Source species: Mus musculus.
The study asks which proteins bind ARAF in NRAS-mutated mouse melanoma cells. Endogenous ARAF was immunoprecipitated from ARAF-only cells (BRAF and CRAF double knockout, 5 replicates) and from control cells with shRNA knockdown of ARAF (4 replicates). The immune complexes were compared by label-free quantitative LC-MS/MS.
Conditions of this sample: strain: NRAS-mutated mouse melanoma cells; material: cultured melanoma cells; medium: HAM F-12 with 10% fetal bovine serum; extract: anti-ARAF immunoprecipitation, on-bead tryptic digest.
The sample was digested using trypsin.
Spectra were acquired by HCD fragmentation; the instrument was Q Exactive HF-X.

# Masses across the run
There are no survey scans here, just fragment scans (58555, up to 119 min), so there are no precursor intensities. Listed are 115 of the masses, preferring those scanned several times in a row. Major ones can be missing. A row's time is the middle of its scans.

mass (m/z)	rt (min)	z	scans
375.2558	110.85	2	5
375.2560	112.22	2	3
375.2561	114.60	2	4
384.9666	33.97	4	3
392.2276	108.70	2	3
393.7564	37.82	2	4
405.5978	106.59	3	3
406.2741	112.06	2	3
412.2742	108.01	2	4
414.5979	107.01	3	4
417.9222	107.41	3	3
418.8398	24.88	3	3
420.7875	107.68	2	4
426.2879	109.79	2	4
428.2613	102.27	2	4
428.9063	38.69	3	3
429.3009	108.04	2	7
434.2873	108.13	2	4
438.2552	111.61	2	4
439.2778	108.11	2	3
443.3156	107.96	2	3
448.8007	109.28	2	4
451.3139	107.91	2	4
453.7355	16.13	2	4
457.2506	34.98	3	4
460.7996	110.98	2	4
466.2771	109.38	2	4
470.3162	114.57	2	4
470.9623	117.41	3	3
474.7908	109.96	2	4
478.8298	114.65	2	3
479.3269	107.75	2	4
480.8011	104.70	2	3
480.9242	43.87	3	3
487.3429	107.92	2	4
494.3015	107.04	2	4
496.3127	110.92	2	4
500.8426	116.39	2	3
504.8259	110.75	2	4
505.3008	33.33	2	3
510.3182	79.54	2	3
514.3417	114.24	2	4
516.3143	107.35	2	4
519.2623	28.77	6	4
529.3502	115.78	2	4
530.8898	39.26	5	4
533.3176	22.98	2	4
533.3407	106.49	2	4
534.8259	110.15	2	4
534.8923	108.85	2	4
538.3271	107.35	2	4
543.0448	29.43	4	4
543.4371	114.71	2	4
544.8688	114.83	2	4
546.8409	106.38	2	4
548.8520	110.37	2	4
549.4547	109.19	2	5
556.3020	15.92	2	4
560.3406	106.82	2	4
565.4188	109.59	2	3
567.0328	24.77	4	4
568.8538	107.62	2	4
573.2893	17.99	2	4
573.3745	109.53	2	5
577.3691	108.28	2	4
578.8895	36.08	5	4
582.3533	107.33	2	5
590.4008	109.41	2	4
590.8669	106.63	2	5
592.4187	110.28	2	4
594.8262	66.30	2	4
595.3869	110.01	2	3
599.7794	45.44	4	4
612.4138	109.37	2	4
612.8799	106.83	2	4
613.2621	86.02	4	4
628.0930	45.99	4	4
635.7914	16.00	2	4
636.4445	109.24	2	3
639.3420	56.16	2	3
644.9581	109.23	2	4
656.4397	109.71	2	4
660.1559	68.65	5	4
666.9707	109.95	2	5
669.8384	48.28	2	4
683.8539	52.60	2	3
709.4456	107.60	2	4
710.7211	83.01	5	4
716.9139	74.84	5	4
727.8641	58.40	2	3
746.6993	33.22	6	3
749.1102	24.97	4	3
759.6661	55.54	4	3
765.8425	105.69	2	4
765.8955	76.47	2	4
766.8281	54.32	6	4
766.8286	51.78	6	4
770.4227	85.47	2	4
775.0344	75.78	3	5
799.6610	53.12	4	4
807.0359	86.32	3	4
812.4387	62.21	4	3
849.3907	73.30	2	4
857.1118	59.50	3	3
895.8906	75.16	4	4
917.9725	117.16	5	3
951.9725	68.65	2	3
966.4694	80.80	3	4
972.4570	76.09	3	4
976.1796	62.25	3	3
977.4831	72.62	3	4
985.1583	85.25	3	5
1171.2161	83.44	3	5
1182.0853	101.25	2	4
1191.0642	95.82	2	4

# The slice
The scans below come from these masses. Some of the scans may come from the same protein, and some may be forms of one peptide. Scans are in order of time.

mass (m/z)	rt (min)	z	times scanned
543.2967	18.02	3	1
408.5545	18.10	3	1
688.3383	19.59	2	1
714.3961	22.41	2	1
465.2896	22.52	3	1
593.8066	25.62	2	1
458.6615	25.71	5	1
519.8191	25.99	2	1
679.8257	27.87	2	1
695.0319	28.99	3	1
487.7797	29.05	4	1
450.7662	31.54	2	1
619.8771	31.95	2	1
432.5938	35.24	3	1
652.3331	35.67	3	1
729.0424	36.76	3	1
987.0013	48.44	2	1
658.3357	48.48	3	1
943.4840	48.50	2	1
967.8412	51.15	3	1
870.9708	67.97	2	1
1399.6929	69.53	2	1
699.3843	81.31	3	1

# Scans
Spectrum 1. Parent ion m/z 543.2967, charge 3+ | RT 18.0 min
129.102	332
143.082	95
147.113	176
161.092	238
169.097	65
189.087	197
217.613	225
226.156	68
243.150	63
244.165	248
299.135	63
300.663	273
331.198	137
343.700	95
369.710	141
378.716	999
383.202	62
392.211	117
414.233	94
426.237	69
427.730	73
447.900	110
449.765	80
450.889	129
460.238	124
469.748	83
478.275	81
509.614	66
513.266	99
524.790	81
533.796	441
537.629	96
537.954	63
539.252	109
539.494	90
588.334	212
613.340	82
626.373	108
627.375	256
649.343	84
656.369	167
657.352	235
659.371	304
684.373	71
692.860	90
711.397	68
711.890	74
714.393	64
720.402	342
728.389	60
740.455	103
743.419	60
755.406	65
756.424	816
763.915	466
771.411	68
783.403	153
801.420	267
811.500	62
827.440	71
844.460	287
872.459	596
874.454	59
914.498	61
Best candidate: TSQVRAASAPAKESPK [99%]
Peak identities: y1-H2O = 129.102, internal AA = 143.082, y1 = 147.113, a2 = 161.092, internal AP = 169.097, b2 = 189.087, y2-H2O = 226.156, y2 = 244.165, b3-H2O = 299.135, y3 = 331.198, y7-H2O²⁺ = 369.710, y7²⁺ = 378.716, b8-H2O²⁺ = 392.211, y8²⁺ = 414.233, internal PAKE = 426.237, b9-H2O²⁺ = 427.730, y4 = 460.238, y15³⁺ = 509.614, internal PAKES = 513.266, y5 = 588.334, b13²⁺ = 649.343, y13²⁺ = 656.369, y6 = 659.371, b14²⁺ = 692.860, y14-H2O²⁺ = 711.397, y14-NH3²⁺ = 711.890, b7 = 714.393, y14²⁺ = 720.402, y15-NH3²⁺ = 755.406, y7 = 756.424, y15²⁺ = 763.915, b8-H2O = 783.403, b8 = 801.420, a9 = 844.460, b9 = 872.459, y9 = 914.498

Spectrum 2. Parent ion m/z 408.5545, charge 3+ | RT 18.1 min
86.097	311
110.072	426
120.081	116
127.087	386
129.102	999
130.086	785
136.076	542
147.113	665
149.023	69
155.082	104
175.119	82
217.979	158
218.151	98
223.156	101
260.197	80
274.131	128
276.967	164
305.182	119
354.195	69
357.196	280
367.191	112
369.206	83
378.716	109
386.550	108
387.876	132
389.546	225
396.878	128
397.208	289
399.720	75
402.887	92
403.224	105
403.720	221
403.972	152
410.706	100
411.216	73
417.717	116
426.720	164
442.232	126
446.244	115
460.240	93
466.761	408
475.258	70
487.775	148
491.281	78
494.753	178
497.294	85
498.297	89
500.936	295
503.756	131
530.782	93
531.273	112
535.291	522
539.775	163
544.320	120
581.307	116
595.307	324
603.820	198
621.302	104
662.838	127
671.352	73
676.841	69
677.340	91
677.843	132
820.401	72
Best candidate: GPHVRADSVSAK [99%]
Peak identities: immonium H = 110.072, a2 = 127.087, y1-H2O = 129.102, y1-NH3 = 130.086, y1 = 147.113, b2 = 155.082, y2 = 218.151, b3-H2O = 274.131, y3 = 305.182, y10³⁺ = 357.196, b7²⁺ = 367.191, y11³⁺ = 389.546, b8²⁺ = 410.706, b9²⁺ = 460.240, y9²⁺ = 466.761, y5 = 491.281, b10-H2O²⁺ = 494.753, b10²⁺ = 503.756, y10²⁺ = 535.291, y7 = 677.340, b8 = 820.401

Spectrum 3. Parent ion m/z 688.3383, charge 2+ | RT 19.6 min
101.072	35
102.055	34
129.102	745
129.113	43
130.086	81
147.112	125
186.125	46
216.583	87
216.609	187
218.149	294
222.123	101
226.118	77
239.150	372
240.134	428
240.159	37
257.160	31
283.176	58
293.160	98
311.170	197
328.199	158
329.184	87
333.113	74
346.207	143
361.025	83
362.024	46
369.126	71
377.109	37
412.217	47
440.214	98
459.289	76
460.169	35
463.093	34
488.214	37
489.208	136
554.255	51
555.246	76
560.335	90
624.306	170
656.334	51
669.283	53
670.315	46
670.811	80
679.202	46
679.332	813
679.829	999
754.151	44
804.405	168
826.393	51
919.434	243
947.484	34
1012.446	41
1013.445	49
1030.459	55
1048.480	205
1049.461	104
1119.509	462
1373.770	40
Best candidate: QKAEDDETLQAK [99%]
Peak identities: a1 = 101.072, immonium E = 102.055, y1-H2O = 129.102, y1-NH3 = 130.086, y1 = 147.112, y2 = 218.149, b2-H2O = 239.150, b2-NH3 = 240.134, b2 = 257.160, b3-NH3 = 311.170, b3 = 328.199, y3-NH3 = 329.184, y3 = 346.207, b4-NH3 = 440.214, y4 = 459.289, b5-H2O = 554.255, b5-NH3 = 555.246, y5 = 560.335, y11²⁺ = 624.306, b6-H2O = 669.283, precursor-H2O²⁺ = 679.332, precursor-NH3²⁺ = 679.829, y7 = 804.405, y8 = 919.434, b9-H2O = 1012.446, b9-NH3 = 1013.445, b9 = 1030.459, y9 = 1048.480, y10 = 1119.509

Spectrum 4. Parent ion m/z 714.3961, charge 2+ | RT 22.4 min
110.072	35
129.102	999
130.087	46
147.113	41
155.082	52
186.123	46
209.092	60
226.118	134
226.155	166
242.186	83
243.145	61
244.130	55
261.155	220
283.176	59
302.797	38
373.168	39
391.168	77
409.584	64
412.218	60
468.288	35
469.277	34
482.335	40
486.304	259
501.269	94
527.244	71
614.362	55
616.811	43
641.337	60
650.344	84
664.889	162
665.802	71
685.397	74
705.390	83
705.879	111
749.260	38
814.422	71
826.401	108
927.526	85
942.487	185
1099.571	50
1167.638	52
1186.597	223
Best candidate: KLSGDLEAGAPKNK [99%]
Peak identities: y1-H2O = 129.102, y1-NH3 = 130.087, y1 = 147.113, internal GAP = 226.118, internal PK = 226.155, b2 = 242.186, y2-H2O = 243.145, y2-NH3 = 244.130, y2 = 261.155, internal LSGD = 373.168, y4-NH3 = 469.277, y4 = 486.304, b5 = 501.269, b13²⁺ = 641.337, y13²⁺ = 650.344, y7 = 685.397, precursor-H2O²⁺ = 705.390, precursor-NH3²⁺ = 705.879, b8 = 814.422, y9 = 927.526, b10 = 942.487, y11 = 1099.571, b12 = 1167.638, y12 = 1186.597

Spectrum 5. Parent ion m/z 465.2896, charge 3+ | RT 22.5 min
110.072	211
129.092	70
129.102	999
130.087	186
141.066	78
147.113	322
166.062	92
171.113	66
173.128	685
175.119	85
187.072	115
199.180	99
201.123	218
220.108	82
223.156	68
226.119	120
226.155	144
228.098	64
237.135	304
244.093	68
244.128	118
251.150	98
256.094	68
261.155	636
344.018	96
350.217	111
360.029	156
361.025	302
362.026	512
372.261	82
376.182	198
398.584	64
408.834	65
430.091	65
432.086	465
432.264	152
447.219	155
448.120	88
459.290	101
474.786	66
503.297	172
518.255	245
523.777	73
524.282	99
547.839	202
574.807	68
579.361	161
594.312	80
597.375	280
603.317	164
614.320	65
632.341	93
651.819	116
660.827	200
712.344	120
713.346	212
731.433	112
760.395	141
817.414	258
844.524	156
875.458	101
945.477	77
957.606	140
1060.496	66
Best candidate: TVVHLLSGKSPKK [99%]
Peak identities: immonium H = 110.072, y1-H2O = 129.102, y1-NH3 = 130.087, y1 = 147.113, a2 = 173.128, b2 = 201.123, internal VHL = 350.217, y3 = 372.261, y11³⁺ = 398.584, y4 = 459.290, b10-NH3²⁺ = 503.297, y10²⁺ = 547.839, y11²⁺ = 597.375, y7 = 731.433, y8 = 844.524, y9 = 957.606

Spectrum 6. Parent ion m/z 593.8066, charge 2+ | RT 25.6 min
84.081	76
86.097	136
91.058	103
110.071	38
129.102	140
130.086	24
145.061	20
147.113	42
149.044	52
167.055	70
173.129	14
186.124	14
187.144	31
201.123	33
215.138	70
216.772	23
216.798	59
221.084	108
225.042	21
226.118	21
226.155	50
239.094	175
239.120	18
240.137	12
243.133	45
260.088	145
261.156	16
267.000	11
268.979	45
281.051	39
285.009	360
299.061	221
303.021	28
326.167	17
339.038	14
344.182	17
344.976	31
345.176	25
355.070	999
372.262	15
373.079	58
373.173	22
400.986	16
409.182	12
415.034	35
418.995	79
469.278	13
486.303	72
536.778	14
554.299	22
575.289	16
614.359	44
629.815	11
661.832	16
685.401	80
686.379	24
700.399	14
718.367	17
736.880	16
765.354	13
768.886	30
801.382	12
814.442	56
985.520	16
Compared with scan 4, this peptide measures about 241.18 Da lighter. Recurring here: scan 4's y1, y2, y4 and y7. Shifted by that mass: scan 4's b5 to 260.088 (b3 here).
Best candidate: SGDLEAGAPKNK [99%]
Peak identities: immonium K-NH3 = 84.081, immonium L/I = 86.097, y1-H2O = 129.102, y1-NH3 = 130.086, b2 = 145.061, y1 = 147.113, b3 = 260.088, y2 = 261.156, a4 = 345.176, b4 = 373.173, y4-NH3 = 469.278, y4 = 486.303, y6 = 614.359, y7 = 685.401, y8 = 814.442

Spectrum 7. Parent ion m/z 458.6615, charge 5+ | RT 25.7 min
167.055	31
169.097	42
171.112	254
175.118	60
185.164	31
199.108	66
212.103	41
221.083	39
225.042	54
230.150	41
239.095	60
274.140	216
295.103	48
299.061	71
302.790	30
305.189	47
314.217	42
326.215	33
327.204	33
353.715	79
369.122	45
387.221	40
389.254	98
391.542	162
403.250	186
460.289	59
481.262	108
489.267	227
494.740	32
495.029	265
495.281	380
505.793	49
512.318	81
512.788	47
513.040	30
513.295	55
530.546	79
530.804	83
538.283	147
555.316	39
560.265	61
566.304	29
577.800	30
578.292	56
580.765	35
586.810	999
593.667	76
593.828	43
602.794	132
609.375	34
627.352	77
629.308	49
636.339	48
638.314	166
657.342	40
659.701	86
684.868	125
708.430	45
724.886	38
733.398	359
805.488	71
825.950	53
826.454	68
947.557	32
Best candidate: AVAAPTKGKPPVPNSTVSARGQR [99%]
Peak identities: internal AP = 169.097, b2 = 171.112, y1 = 175.118, internal PT = 199.108, internal PN = 212.103, internal TK = 230.150, internal KGK = 314.217, internal PTK = 327.204, y7²⁺ = 387.221, y11³⁺ = 391.542, y9²⁺ = 481.262, y14³⁺ = 489.267, internal PTKGK = 512.318, y10²⁺ = 538.283, y11-H2O²⁺ = 577.800, y11-NH3²⁺ = 578.292, y11²⁺ = 586.810, y17³⁺ = 593.667, internal PTKGKP = 609.375, y18³⁺ = 627.352, y12²⁺ = 636.339, y6-NH3 = 657.342, y19³⁺ = 659.701, y13²⁺ = 684.868, y14-NH3²⁺ = 724.886, y14²⁺ = 733.398, y16²⁺ = 825.950, y16²⁺ iso1 = 826.454

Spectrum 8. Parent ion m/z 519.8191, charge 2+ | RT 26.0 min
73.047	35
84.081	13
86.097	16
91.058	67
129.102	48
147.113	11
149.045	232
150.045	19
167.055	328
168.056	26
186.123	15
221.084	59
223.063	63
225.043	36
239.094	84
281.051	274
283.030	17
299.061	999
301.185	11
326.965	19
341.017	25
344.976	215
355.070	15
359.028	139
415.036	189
Best candidate: GKGPILATPGK [30%]
Peak identities: immonium K-NH3 = 84.081, immonium L/I = 86.097, y1-H2O = 129.102, y1 = 147.113, b2 = 186.123, y3 = 301.185

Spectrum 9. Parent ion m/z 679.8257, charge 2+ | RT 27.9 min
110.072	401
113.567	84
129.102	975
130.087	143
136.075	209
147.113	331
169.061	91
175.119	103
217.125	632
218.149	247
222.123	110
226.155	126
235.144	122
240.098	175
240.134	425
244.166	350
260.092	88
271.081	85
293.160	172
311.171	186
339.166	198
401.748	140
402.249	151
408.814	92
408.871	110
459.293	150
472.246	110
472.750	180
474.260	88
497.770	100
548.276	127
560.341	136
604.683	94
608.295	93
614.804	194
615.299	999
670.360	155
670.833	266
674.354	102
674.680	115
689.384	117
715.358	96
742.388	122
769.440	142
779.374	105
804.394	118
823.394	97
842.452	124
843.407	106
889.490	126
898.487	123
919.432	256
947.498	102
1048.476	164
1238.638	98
Relative to scan 3, this peptide measures about 17.03 Da lighter. The peaks in common include that scan's y1, y2, y4, y5, y8 and y9. Moved by the same mass: that scan's b2 to 240.134, b3 to 311.171.
Best candidate: [-17.0265]-QKAEDDETLQAK [99%]
Peak identities: y1-H2O = 129.102, y1-NH3 = 130.087, y1 = 147.113, y2 = 218.149, b2-H2O = 222.123, b2 = 240.134, b3-H2O = 293.160, b3 = 311.171, y4 = 459.293, y5 = 560.341, y11-H2O²⁺ = 615.299, y6 = 689.384, y8 = 919.432, y9 = 1048.476

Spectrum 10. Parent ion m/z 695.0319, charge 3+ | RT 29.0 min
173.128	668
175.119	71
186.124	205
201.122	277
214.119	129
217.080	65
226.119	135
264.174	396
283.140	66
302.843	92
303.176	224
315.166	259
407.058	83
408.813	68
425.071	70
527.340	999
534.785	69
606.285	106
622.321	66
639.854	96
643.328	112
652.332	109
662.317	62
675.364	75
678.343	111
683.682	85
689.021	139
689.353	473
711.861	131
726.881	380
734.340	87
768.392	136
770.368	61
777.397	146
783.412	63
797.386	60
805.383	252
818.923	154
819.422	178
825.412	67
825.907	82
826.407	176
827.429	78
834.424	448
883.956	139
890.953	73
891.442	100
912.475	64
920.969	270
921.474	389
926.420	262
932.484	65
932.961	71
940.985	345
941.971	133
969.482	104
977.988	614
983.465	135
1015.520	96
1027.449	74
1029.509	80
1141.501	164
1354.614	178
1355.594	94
Best candidate: KNGFTLHRNPIAQSTDGAR [99%]
Peak identities: y1 = 175.119, b2-NH3 = 226.119, b3-NH3 = 283.140, y3 = 303.176, b9²⁺ = 534.785, y6 = 606.285, b11²⁺ = 639.854, y12²⁺ = 643.328, y18³⁺ = 652.332, b12²⁺ = 675.364, precursor-H2O³⁺ = 689.021, precursor-NH3³⁺ = 689.353, y13²⁺ = 711.861, y7 = 734.340, y14²⁺ = 768.392, y8 = 805.383, y15²⁺ = 818.923, y15²⁺ iso1 = 819.422, y16-NH3²⁺ = 883.956, b16²⁺ = 890.953, y17²⁺ = 920.969, y17²⁺ iso1 = 921.474, y18-NH3²⁺ = 969.482, y18²⁺ = 977.988, y10 = 1015.520

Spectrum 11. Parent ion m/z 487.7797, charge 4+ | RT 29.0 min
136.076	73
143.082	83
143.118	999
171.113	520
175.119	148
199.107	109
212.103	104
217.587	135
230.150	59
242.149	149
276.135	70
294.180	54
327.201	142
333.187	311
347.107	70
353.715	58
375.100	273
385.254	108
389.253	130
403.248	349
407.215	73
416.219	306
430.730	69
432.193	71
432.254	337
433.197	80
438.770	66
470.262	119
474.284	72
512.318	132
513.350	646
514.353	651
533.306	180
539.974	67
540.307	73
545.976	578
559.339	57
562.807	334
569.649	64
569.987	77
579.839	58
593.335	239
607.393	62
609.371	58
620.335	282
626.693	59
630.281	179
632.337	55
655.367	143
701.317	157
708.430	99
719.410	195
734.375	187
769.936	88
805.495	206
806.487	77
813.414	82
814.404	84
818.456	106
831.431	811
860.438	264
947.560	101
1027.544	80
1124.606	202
Against scan 7, this peptide measures about 341.18 Da lighter. Recurring here: scan 7's b2 and y1. Moved by the same mass, divided by the ion's charge: scan 7's y11²⁺ to 416.219 (y8²⁺ here), y14²⁺ to 562.807 (y11²⁺ here), y16²⁺ to 655.367 (y13²⁺ here), y19³⁺ to 545.976 (y16³⁺ here).
Best candidate: AVAAPTKGKPPVPNSTVSAR [99%]
Peak identities: internal AA = 143.082, a2 = 143.118, b2 = 171.113, y1 = 175.119, internal PT = 199.107, internal PN = 212.103, internal TK = 230.150, b3 = 242.149, internal PPV = 294.180, internal PTK = 327.201, y3 = 333.187, y8-H2O²⁺ = 407.215, y8²⁺ = 416.219, y4 = 432.254, internal PTKGK = 512.318, y5 = 533.306, y16³⁺ = 545.976, b12²⁺ = 559.339, y11²⁺ = 562.807, y17³⁺ = 569.649, y17³⁺ iso1 = 569.987, y18³⁺ = 593.335, internal PTKGKP = 609.371, y6 = 620.335, y13²⁺ = 655.367, y14²⁺ = 719.410, y7 = 734.375, y15²⁺ = 769.936, b9-H2O = 806.487, y8-H2O = 813.414, y8-NH3 = 814.404, y16²⁺ = 818.456, y8 = 831.431, y10 = 1027.544, y11 = 1124.606

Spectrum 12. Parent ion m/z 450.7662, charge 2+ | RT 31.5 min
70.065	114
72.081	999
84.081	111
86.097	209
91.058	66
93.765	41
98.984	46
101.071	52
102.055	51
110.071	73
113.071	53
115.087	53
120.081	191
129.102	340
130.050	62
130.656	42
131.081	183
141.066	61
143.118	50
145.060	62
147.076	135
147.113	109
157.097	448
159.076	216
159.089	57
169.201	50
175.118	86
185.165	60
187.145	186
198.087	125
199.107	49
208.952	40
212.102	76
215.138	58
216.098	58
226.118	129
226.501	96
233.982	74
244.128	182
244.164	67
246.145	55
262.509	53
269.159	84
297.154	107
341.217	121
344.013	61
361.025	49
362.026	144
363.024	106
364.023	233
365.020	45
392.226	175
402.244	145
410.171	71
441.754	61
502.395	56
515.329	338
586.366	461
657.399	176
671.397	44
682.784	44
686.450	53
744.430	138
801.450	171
Best candidate: VGSAALRVQ [99%]
Peak identities: immonium V = 72.081, immonium L/I = 86.097, immonium Q = 101.071, a2 = 129.102, y1-NH3 = 130.050, internal SA-CO = 131.081, internal SA-H2O = 141.066, internal GS = 145.060, y1 = 147.076, b2 = 157.097, internal SA = 159.076, internal GSA-H2O = 198.087, internal GSA = 216.098, b3-H2O = 226.118, b3 = 244.128, y2 = 246.145, b4-H2O = 297.154, y8-H2O²⁺ = 392.226, y3 = 402.244, precursor-H2O²⁺ = 441.754, y4 = 515.329, y5 = 586.366, y6 = 657.399, y7 = 744.430, y8 = 801.450

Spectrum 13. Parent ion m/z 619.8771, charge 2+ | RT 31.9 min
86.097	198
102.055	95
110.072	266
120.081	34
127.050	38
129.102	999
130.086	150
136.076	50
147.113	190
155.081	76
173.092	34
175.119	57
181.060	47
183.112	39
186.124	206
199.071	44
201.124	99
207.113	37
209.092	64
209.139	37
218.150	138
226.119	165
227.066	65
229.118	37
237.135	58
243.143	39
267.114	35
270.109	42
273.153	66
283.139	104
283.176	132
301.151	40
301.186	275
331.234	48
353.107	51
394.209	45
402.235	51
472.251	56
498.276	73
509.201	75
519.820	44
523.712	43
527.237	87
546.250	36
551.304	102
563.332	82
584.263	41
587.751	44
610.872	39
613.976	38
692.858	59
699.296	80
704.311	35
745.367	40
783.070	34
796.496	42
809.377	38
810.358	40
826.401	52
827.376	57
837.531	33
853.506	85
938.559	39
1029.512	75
Best candidate: ISGKGPILATPGK [99%]
Peak identities: immonium L/I = 86.097, y1-H2O = 129.102, y1-NH3 = 130.086, y1 = 147.113, b2-H2O = 183.112, y2-H2O = 186.124, b2 = 201.124, internal SGK = 273.153, y3-H2O = 283.176, y3 = 301.186, y4 = 402.235, y11²⁺ = 519.820, y12²⁺ = 563.332, precursor-H2O²⁺ = 610.872, y8 = 796.496, b9 = 837.531, y9 = 853.506, b10 = 938.559

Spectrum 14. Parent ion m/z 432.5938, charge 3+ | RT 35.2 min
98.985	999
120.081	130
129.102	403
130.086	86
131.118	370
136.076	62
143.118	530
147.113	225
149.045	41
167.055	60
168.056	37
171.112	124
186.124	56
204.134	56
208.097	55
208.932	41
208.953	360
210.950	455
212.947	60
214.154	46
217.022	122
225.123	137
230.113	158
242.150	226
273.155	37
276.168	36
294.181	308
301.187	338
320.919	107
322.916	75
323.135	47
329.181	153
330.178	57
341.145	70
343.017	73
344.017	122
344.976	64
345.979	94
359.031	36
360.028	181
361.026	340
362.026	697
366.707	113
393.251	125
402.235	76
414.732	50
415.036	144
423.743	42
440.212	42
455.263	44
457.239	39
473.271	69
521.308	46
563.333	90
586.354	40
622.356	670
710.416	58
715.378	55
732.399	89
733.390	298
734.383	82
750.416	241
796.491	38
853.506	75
Relative to scan 13, the neutral mass is about 57.02 Da heavier. The peaks in common include scan 13's y1, y3, y4, y8, y9 and y12²⁺.
Best candidate: GISGKGPILATPGK [99%]
Peak identities: y1-H2O = 129.102, y1-NH3 = 130.086, a2 = 143.118, y1 = 147.113, b2 = 171.112, y2-H2O = 186.124, y2 = 204.134, y3 = 301.187, y4 = 402.235, y5-H2O = 455.263, y5 = 473.271, y12²⁺ = 563.333, y6 = 586.354, b8 = 710.416, y8 = 796.491, y9 = 853.506

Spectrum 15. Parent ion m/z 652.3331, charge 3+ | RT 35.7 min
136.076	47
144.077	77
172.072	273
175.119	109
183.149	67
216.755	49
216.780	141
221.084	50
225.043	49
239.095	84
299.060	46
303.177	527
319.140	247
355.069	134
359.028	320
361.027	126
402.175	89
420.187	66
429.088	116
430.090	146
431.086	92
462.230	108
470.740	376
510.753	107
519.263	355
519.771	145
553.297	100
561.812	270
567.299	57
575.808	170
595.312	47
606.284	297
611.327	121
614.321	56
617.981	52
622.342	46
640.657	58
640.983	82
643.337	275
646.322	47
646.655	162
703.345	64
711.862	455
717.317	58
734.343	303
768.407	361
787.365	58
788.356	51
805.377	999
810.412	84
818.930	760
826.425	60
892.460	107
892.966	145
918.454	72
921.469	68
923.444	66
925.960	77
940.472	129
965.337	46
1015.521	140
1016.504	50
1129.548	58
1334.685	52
Against scan 10, this peptide measures about 128.10 Da lighter. Recurring here: that scan's y6, y7, y8, y10, y12²⁺, y13²⁺, y14²⁺ and y15²⁺. Shifted by that mass, divided by the ion's charge: that scan's b9²⁺ to 470.740 (b8²⁺ here), b11²⁺ to 575.808 (b10²⁺ here), b12²⁺ to 611.327 (b11²⁺ here).
Best candidate: NGFTLHRNPIAQSTDGAR [99%]
Peak identities: a2 = 144.077, b2 = 172.072, y1 = 175.119, y3 = 303.177, b3 = 319.140, b4-H2O = 402.175, b4 = 420.187, b8-NH3²⁺ = 462.230, b8²⁺ = 470.740, b9-NH3²⁺ = 510.753, b9²⁺ = 519.263, b10-NH3²⁺ = 567.299, b10²⁺ = 575.808, y16³⁺ = 595.312, y6 = 606.284, b11²⁺ = 611.327, y17³⁺ = 614.321, y12²⁺ = 643.337, precursor-H2O³⁺ = 646.322, precursor-NH3³⁺ = 646.655, y13-NH3²⁺ = 703.345, y13²⁺ = 711.862, y7-NH3 = 717.317, y7 = 734.343, y14²⁺ = 768.407, y8-H2O = 787.365, y8-NH3 = 788.356, y8 = 805.377, y15-NH3²⁺ = 810.412, y15²⁺ = 818.930, b7 = 826.425, y16²⁺ = 892.460, y16²⁺ iso1 = 892.966, y9 = 918.454, b8-NH3 = 923.444, b8 = 940.472, y10 = 1015.521, y11 = 1129.548

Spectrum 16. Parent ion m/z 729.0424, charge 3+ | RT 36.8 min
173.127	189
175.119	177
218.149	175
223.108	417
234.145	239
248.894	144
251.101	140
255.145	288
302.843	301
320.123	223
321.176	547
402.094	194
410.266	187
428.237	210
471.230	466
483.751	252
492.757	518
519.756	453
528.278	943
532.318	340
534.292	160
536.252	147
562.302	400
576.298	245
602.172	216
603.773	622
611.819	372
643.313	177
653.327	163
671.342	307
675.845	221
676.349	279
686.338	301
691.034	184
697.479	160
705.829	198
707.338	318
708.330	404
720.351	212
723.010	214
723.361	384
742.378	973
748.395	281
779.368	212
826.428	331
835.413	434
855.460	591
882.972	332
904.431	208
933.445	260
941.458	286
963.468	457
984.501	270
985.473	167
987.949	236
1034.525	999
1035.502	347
Best candidate: N[+0.9840]GFTLHRNPIAQSTDGARTK [95%]
Peak identities: b3 = 320.123, b8²⁺ = 471.230, b9²⁺ = 519.756, y5 = 532.318, b10²⁺ = 576.298, b11²⁺ = 611.819, y13-NH3²⁺ = 671.342, b12²⁺ = 675.845, b12²⁺ iso1 = 676.349, precursor-NH3³⁺ = 723.361, y7 = 748.395, y15²⁺ = 826.428, y8 = 835.413, y16²⁺ = 882.972, b8 = 941.458, y9 = 963.468, y10 = 1034.525

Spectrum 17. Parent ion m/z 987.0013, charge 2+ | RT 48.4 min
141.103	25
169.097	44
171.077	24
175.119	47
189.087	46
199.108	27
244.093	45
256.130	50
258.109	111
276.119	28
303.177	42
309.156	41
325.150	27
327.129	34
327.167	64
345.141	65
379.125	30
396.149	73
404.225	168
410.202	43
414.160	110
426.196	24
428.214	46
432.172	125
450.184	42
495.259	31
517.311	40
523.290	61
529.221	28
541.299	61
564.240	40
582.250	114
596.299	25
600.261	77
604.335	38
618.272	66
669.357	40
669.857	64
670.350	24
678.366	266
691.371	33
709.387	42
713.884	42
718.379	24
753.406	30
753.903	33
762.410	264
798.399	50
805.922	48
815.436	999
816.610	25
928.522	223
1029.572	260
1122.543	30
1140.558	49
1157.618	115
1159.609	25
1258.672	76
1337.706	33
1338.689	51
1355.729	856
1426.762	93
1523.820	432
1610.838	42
Best candidate: STSSSPAPTQTLPNSITQR [99%]
Peak identities: internal PA-CO = 141.103, internal PA = 169.097, b2-H2O = 171.077, y1 = 175.119, b2 = 189.087, internal PT = 199.108, internal SPA = 256.130, b3-H2O = 258.109, b3 = 276.119, y2 = 303.177, internal PTQ-H2O = 309.156, internal PTQ = 327.167, b4-H2O = 345.141, y3 = 404.225, internal PTQT = 428.214, b5-H2O = 432.172, b5 = 450.184, internal PAPTQ = 495.259, y4 = 517.311, b6-H2O = 529.221, internal PTQTL = 541.299, internal PAPTQT = 596.299, b7-H2O = 600.261, y5 = 604.335, b7 = 618.272, y12-H2O²⁺ = 669.357, y12-NH3²⁺ = 669.857, y12²⁺ = 678.366, y13²⁺ = 713.884, y6 = 718.379, y14-H2O²⁺ = 753.406, y14-NH3²⁺ = 753.903, y14²⁺ = 762.410, y7-NH3 = 798.399, y15²⁺ = 805.922, y7 = 815.436, y8 = 928.522, y9 = 1029.572, b12-H2O = 1140.558, y10 = 1157.618, y11 = 1258.672, y12-H2O = 1337.706, y12-NH3 = 1338.689, y12 = 1355.729, y13 = 1426.762, y14 = 1523.820, y15 = 1610.838

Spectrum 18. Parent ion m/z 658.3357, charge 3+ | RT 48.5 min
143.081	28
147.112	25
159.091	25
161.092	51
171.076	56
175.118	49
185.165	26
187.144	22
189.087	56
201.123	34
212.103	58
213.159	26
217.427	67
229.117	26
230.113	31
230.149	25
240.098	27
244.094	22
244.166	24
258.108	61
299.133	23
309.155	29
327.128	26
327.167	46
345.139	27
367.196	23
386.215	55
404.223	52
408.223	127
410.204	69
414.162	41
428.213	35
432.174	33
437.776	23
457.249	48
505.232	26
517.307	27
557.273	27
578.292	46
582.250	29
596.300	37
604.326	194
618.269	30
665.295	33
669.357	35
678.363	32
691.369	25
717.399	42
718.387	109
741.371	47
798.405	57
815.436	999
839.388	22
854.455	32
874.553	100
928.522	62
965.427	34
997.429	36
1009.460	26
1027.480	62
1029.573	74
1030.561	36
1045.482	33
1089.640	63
Same neutral mass as scan 17, at another charge and at about the same time. The peaks in common include scan 17's y1, y3, y4, y6, y7, y8, y9 and y12²⁺.
Best candidate: STSSSPAPTQTLPNSITQR [99%]
Peak identities: a2 = 161.092, b2-H2O = 171.076, y1 = 175.118, b2 = 189.087, internal SI = 201.123, internal PN = 212.103, internal TQ = 230.113, b3-H2O = 258.108, internal PNS = 299.133, internal PTQ-H2O = 309.155, internal PTQ = 327.167, b4-H2O = 345.139, internal PAPT = 367.196, y3-H2O = 386.215, y3 = 404.223, y7²⁺ = 408.223, internal PTQT = 428.213, b5-H2O = 432.174, y4 = 517.307, internal PAPTQT = 596.300, b7 = 618.269, y12-H2O²⁺ = 669.357, y12²⁺ = 678.363, y6 = 718.387, y7-NH3 = 798.405, y7 = 815.436, y8 = 928.522, b11-H2O = 1027.480, y9 = 1029.573, b11 = 1045.482

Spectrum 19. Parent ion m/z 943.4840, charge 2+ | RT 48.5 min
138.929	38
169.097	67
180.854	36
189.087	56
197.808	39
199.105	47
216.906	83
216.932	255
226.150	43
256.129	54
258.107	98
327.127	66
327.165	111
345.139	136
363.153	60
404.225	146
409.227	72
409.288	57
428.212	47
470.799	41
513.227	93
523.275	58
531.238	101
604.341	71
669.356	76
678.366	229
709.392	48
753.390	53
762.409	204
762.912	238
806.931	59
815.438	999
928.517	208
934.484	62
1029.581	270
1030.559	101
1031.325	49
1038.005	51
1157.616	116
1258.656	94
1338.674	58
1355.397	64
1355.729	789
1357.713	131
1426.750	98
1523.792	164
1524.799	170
Against scan 18, this peptide measures about 87.03 Da lighter. The peaks in common include that scan's y3, y7, y8, y9 and y12²⁺. Shifted by that mass: that scan's b7 to 531.238 (b6 here).
Best candidate: TSSSPAPTQTLPNSITQR [99%]
Peak identities: internal PA = 169.097, b2 = 189.087, internal SPA = 256.129, b3-H2O = 258.107, internal PTQ = 327.165, b4-H2O = 345.139, b4 = 363.153, y3 = 404.225, internal PTQT = 428.212, b6-H2O = 513.227, b6 = 531.238, y5 = 604.341, y12-H2O²⁺ = 669.356, y12²⁺ = 678.366, y14²⁺ = 762.409, y14²⁺ iso1 = 762.912, y7 = 815.438, y8 = 928.517, precursor-H2O²⁺ = 934.484, y9 = 1029.581, y10 = 1157.616, y11 = 1258.656, y12 = 1355.729, y13 = 1426.750, y14 = 1523.792, y14 iso1 = 1524.799

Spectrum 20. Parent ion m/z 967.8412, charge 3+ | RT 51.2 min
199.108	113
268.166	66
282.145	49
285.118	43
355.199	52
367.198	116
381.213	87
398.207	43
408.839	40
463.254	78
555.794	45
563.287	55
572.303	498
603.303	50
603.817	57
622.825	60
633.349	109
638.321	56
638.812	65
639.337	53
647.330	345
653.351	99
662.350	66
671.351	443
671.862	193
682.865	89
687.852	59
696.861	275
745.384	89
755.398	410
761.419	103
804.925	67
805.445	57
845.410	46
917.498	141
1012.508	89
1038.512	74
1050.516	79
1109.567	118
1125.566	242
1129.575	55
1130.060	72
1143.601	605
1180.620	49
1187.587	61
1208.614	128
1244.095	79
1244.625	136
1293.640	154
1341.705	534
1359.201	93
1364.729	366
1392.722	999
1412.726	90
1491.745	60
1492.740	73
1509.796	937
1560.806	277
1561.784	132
Best candidate: SPPVSVNRNSSPAVPAPTPEGVQAVNTTK [99%]
Peak identities: internal PT = 199.108, internal PAV = 268.166, b3 = 282.145, internal SPAV = 355.199, internal PAPT = 367.198, b4 = 381.213, y4 = 463.254, b11²⁺ = 563.287, y11²⁺ = 572.303, b12-NH3²⁺ = 603.303, y12²⁺ = 622.825, y6 = 633.349, b13-H2O²⁺ = 638.321, b13-NH3²⁺ = 638.812, b13²⁺ = 647.330, y13-H2O²⁺ = 662.350, y13²⁺ = 671.351, b14-H2O²⁺ = 687.852, b14²⁺ = 696.861, b15²⁺ = 745.384, y15²⁺ = 755.398, y7 = 761.419, y16²⁺ = 804.925, y9 = 917.498, b21-H2O²⁺ = 1012.508, b11 = 1125.566, y11 = 1143.601, y24-H2O²⁺ = 1208.614, y12 = 1244.625, b13 = 1293.640, y13 = 1341.705, y27²⁺ = 1359.201, a14 = 1364.729, b14 = 1392.722, y14 = 1412.726, y15-NH3 = 1492.740, y15 = 1509.796, b16 = 1560.806

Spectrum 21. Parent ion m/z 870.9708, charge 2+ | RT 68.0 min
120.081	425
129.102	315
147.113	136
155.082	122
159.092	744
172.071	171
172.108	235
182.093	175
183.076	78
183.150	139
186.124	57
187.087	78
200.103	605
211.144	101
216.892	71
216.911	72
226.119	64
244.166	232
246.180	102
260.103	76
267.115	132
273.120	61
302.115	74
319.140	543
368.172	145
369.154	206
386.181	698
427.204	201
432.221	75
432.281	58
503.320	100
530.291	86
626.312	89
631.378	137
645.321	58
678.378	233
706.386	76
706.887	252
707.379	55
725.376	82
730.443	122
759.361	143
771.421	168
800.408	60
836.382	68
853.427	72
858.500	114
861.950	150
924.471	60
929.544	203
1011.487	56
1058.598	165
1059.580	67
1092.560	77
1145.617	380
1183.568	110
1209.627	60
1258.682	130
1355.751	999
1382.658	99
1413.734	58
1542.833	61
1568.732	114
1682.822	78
Best candidate: QAWPLSEAQVQASVVK [99%]
Peak identities: y1-H2O = 129.102, y1 = 147.113, immonium W = 159.092, a2 = 172.108, b2-H2O = 182.093, b2-NH3 = 183.076, internal PL-CO = 183.150, b2 = 200.103, internal PL = 211.144, y2 = 246.180, b3-H2O = 368.172, b3-NH3 = 369.154, b3 = 386.181, y4 = 432.281, y5 = 503.320, internal PLSEAQ = 626.312, y6 = 631.378, y13²⁺ = 678.378, y7 = 730.443, y14²⁺ = 771.421, y8 = 858.500, precursor-H2O²⁺ = 861.950, y9 = 929.544, b9 = 1011.487, b10-H2O = 1092.560, y11 = 1145.617, y12 = 1258.682, y13 = 1355.751

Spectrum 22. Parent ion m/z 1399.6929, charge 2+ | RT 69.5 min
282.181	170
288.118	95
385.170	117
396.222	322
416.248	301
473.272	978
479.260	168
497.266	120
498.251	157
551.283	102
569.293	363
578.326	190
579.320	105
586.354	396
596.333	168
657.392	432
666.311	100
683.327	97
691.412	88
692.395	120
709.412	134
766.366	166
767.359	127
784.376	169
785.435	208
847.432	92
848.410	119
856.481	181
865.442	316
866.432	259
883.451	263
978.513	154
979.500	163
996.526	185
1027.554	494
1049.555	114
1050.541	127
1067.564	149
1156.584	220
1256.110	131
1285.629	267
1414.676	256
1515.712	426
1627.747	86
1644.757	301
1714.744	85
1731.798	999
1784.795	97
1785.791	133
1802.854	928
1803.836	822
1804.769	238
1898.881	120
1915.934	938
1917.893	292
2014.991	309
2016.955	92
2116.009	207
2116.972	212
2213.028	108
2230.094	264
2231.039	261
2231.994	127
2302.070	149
Best candidate: SAEPLANTVLASETEEEGNAQALGPTAK [99%]
Peak identities: internal PLA = 282.181, b3 = 288.118, b4 = 385.170, internal PLAN = 396.222, y4 = 416.248, y5 = 473.272, internal PLANT = 497.266, b5 = 498.251, b6-H2O = 551.283, b6 = 569.293, y6 = 586.354, y7 = 657.392, b7-NH3 = 666.311, b7 = 683.327, b8-H2O = 766.366, b8-NH3 = 767.359, b8 = 784.376, y9 = 856.481, b9-H2O = 865.442, b9-NH3 = 866.432, b9 = 883.451, b10-H2O = 978.513, b10-NH3 = 979.500, b10 = 996.526, y11 = 1027.554, b11-H2O = 1049.555, b11-NH3 = 1050.541, b11 = 1067.564, y12 = 1156.584, y25²⁺ = 1256.110, y13 = 1285.629, y14 = 1414.676, y15 = 1515.712, y16-NH3 = 1627.747, y16 = 1644.757, y17-NH3 = 1714.744, y17 = 1731.798, y18-H2O = 1784.795, y18-NH3 = 1785.791, y18 = 1802.854, y19-NH3 = 1898.881, y19 = 1915.934, y20 = 2014.991, y21 = 2116.009, b22 = 2213.028, y22 = 2230.094

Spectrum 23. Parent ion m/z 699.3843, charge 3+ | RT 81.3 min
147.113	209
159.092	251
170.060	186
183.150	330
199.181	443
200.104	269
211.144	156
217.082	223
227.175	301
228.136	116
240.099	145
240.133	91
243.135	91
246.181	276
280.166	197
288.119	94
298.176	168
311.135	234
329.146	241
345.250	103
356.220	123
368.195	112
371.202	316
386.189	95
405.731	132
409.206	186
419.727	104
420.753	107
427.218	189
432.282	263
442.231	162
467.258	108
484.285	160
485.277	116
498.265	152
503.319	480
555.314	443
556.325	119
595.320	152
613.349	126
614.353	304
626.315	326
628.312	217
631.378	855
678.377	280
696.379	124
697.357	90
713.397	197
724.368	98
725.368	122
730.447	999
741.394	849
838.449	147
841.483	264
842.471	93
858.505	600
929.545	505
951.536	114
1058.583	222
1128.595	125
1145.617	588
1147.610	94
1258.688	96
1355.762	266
Relative to scan 21, the neutral mass is about 355.20 Da heavier. Recurring here: scan 21's y5, y6, y7, y8, y9, y11, y13 and y13²⁺. Moved by the same mass: scan 21's b2 to 555.314 (b5 here), b3 to 741.394 (b6 here).
Best candidate: LLEQAWPLSEAQVQASVVK [99%]
Peak identities: y1 = 147.113, immonium W = 159.092, internal PL-CO = 183.150, a2 = 199.181, internal QA = 200.104, internal PL = 211.144, internal SE = 217.082, b2 = 227.175, internal QV = 228.136, internal LE = 243.135, y2 = 246.181, internal PLS-H2O = 280.166, internal SEA = 288.119, internal PLS = 298.176, internal EQA-H2O = 311.135, internal EQA = 329.146, y3 = 345.250, b3 = 356.220, y8-H2O²⁺ = 420.753, internal PLSE = 427.218, y4 = 432.282, internal LEQA = 442.231, y5 = 503.319, b5 = 555.314, y6-NH3 = 614.353, internal PLSEAQ = 626.315, y6 = 631.378, y13²⁺ = 678.377, a6 = 713.397, b6-NH3 = 724.368, y7 = 730.447, b6 = 741.394, b7 = 838.449, y8-NH3 = 841.483, y8 = 858.505, y9 = 929.545, b8 = 951.536, y10 = 1058.583, y11-NH3 = 1128.595, y11 = 1145.617, y13 = 1355.762

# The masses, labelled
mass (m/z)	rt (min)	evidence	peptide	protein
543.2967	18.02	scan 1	TSQVRAASAPAKESPK	Tcof1
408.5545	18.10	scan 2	GPHVRADSVSAK	Tcof1
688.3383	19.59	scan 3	QKAEDDETLQAK	Tcof1
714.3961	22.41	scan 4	KLSGDLEAGAPKNK	Tcof1
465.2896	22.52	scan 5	TVVHLLSGKSPKK	Tcof1
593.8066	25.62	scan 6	SGDLEAGAPKNK	Tcof1
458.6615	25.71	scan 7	AVAAPTKGKPPVPNSTVSARGQR	Tcof1
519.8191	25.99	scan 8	GKGPILATPGK (only a guess)	Tcof1, if the peptide is right
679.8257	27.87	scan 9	[-17.0265]-QKAEDDETLQAK	Tcof1
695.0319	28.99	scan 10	KNGFTLHRNPIAQSTDGAR	Fbxo45
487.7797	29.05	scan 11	AVAAPTKGKPPVPNSTVSAR	Tcof1
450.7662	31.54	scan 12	VGSAALRVQ	Tcof1
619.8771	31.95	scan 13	ISGKGPILATPGK	Tcof1
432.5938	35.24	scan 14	GISGKGPILATPGK	Tcof1
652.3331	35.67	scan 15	NGFTLHRNPIAQSTDGAR	Fbxo45
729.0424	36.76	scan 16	N[+0.9840]GFTLHRNPIAQSTDGARTK	Fbxo45
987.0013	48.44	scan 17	STSSSPAPTQTLPNSITQR	Tcof1
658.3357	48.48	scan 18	STSSSPAPTQTLPNSITQR	Tcof1
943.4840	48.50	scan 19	TSSSPAPTQTLPNSITQR	Tcof1
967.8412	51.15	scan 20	SPPVSVNRNSSPAVPAPTPEGVQAVNTTK	Tcof1
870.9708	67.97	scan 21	QAWPLSEAQVQASVVK	Tcof1
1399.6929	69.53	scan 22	SAEPLANTVLASETEEEGNAQALGPTAK	Tcof1
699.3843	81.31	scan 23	LLEQAWPLSEAQVQASVVK	Tcof1

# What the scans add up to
- Scans 1, 2, 3, 4, 5, 6, 7, 9, 11, 12, 13, 14, 17, 18, 19, 20, 21, 22 and 23: 17 peptides of Treacle protein (Tcof1, O08784). These scans cover residues 63-74, 145-185, 302-327, 469-477, 708-730, 781-796, 843-871, 1124-1161 and 1189-1202 of its 1320 residues. Scan 8 may belong here too.
- Scans 10, 15 and 16: 3 peptides of F-box/SPRY domain-containing protein 1 (Fbxo45, Q8K3B1). These scans cover residues 127-147 of its 286 residues.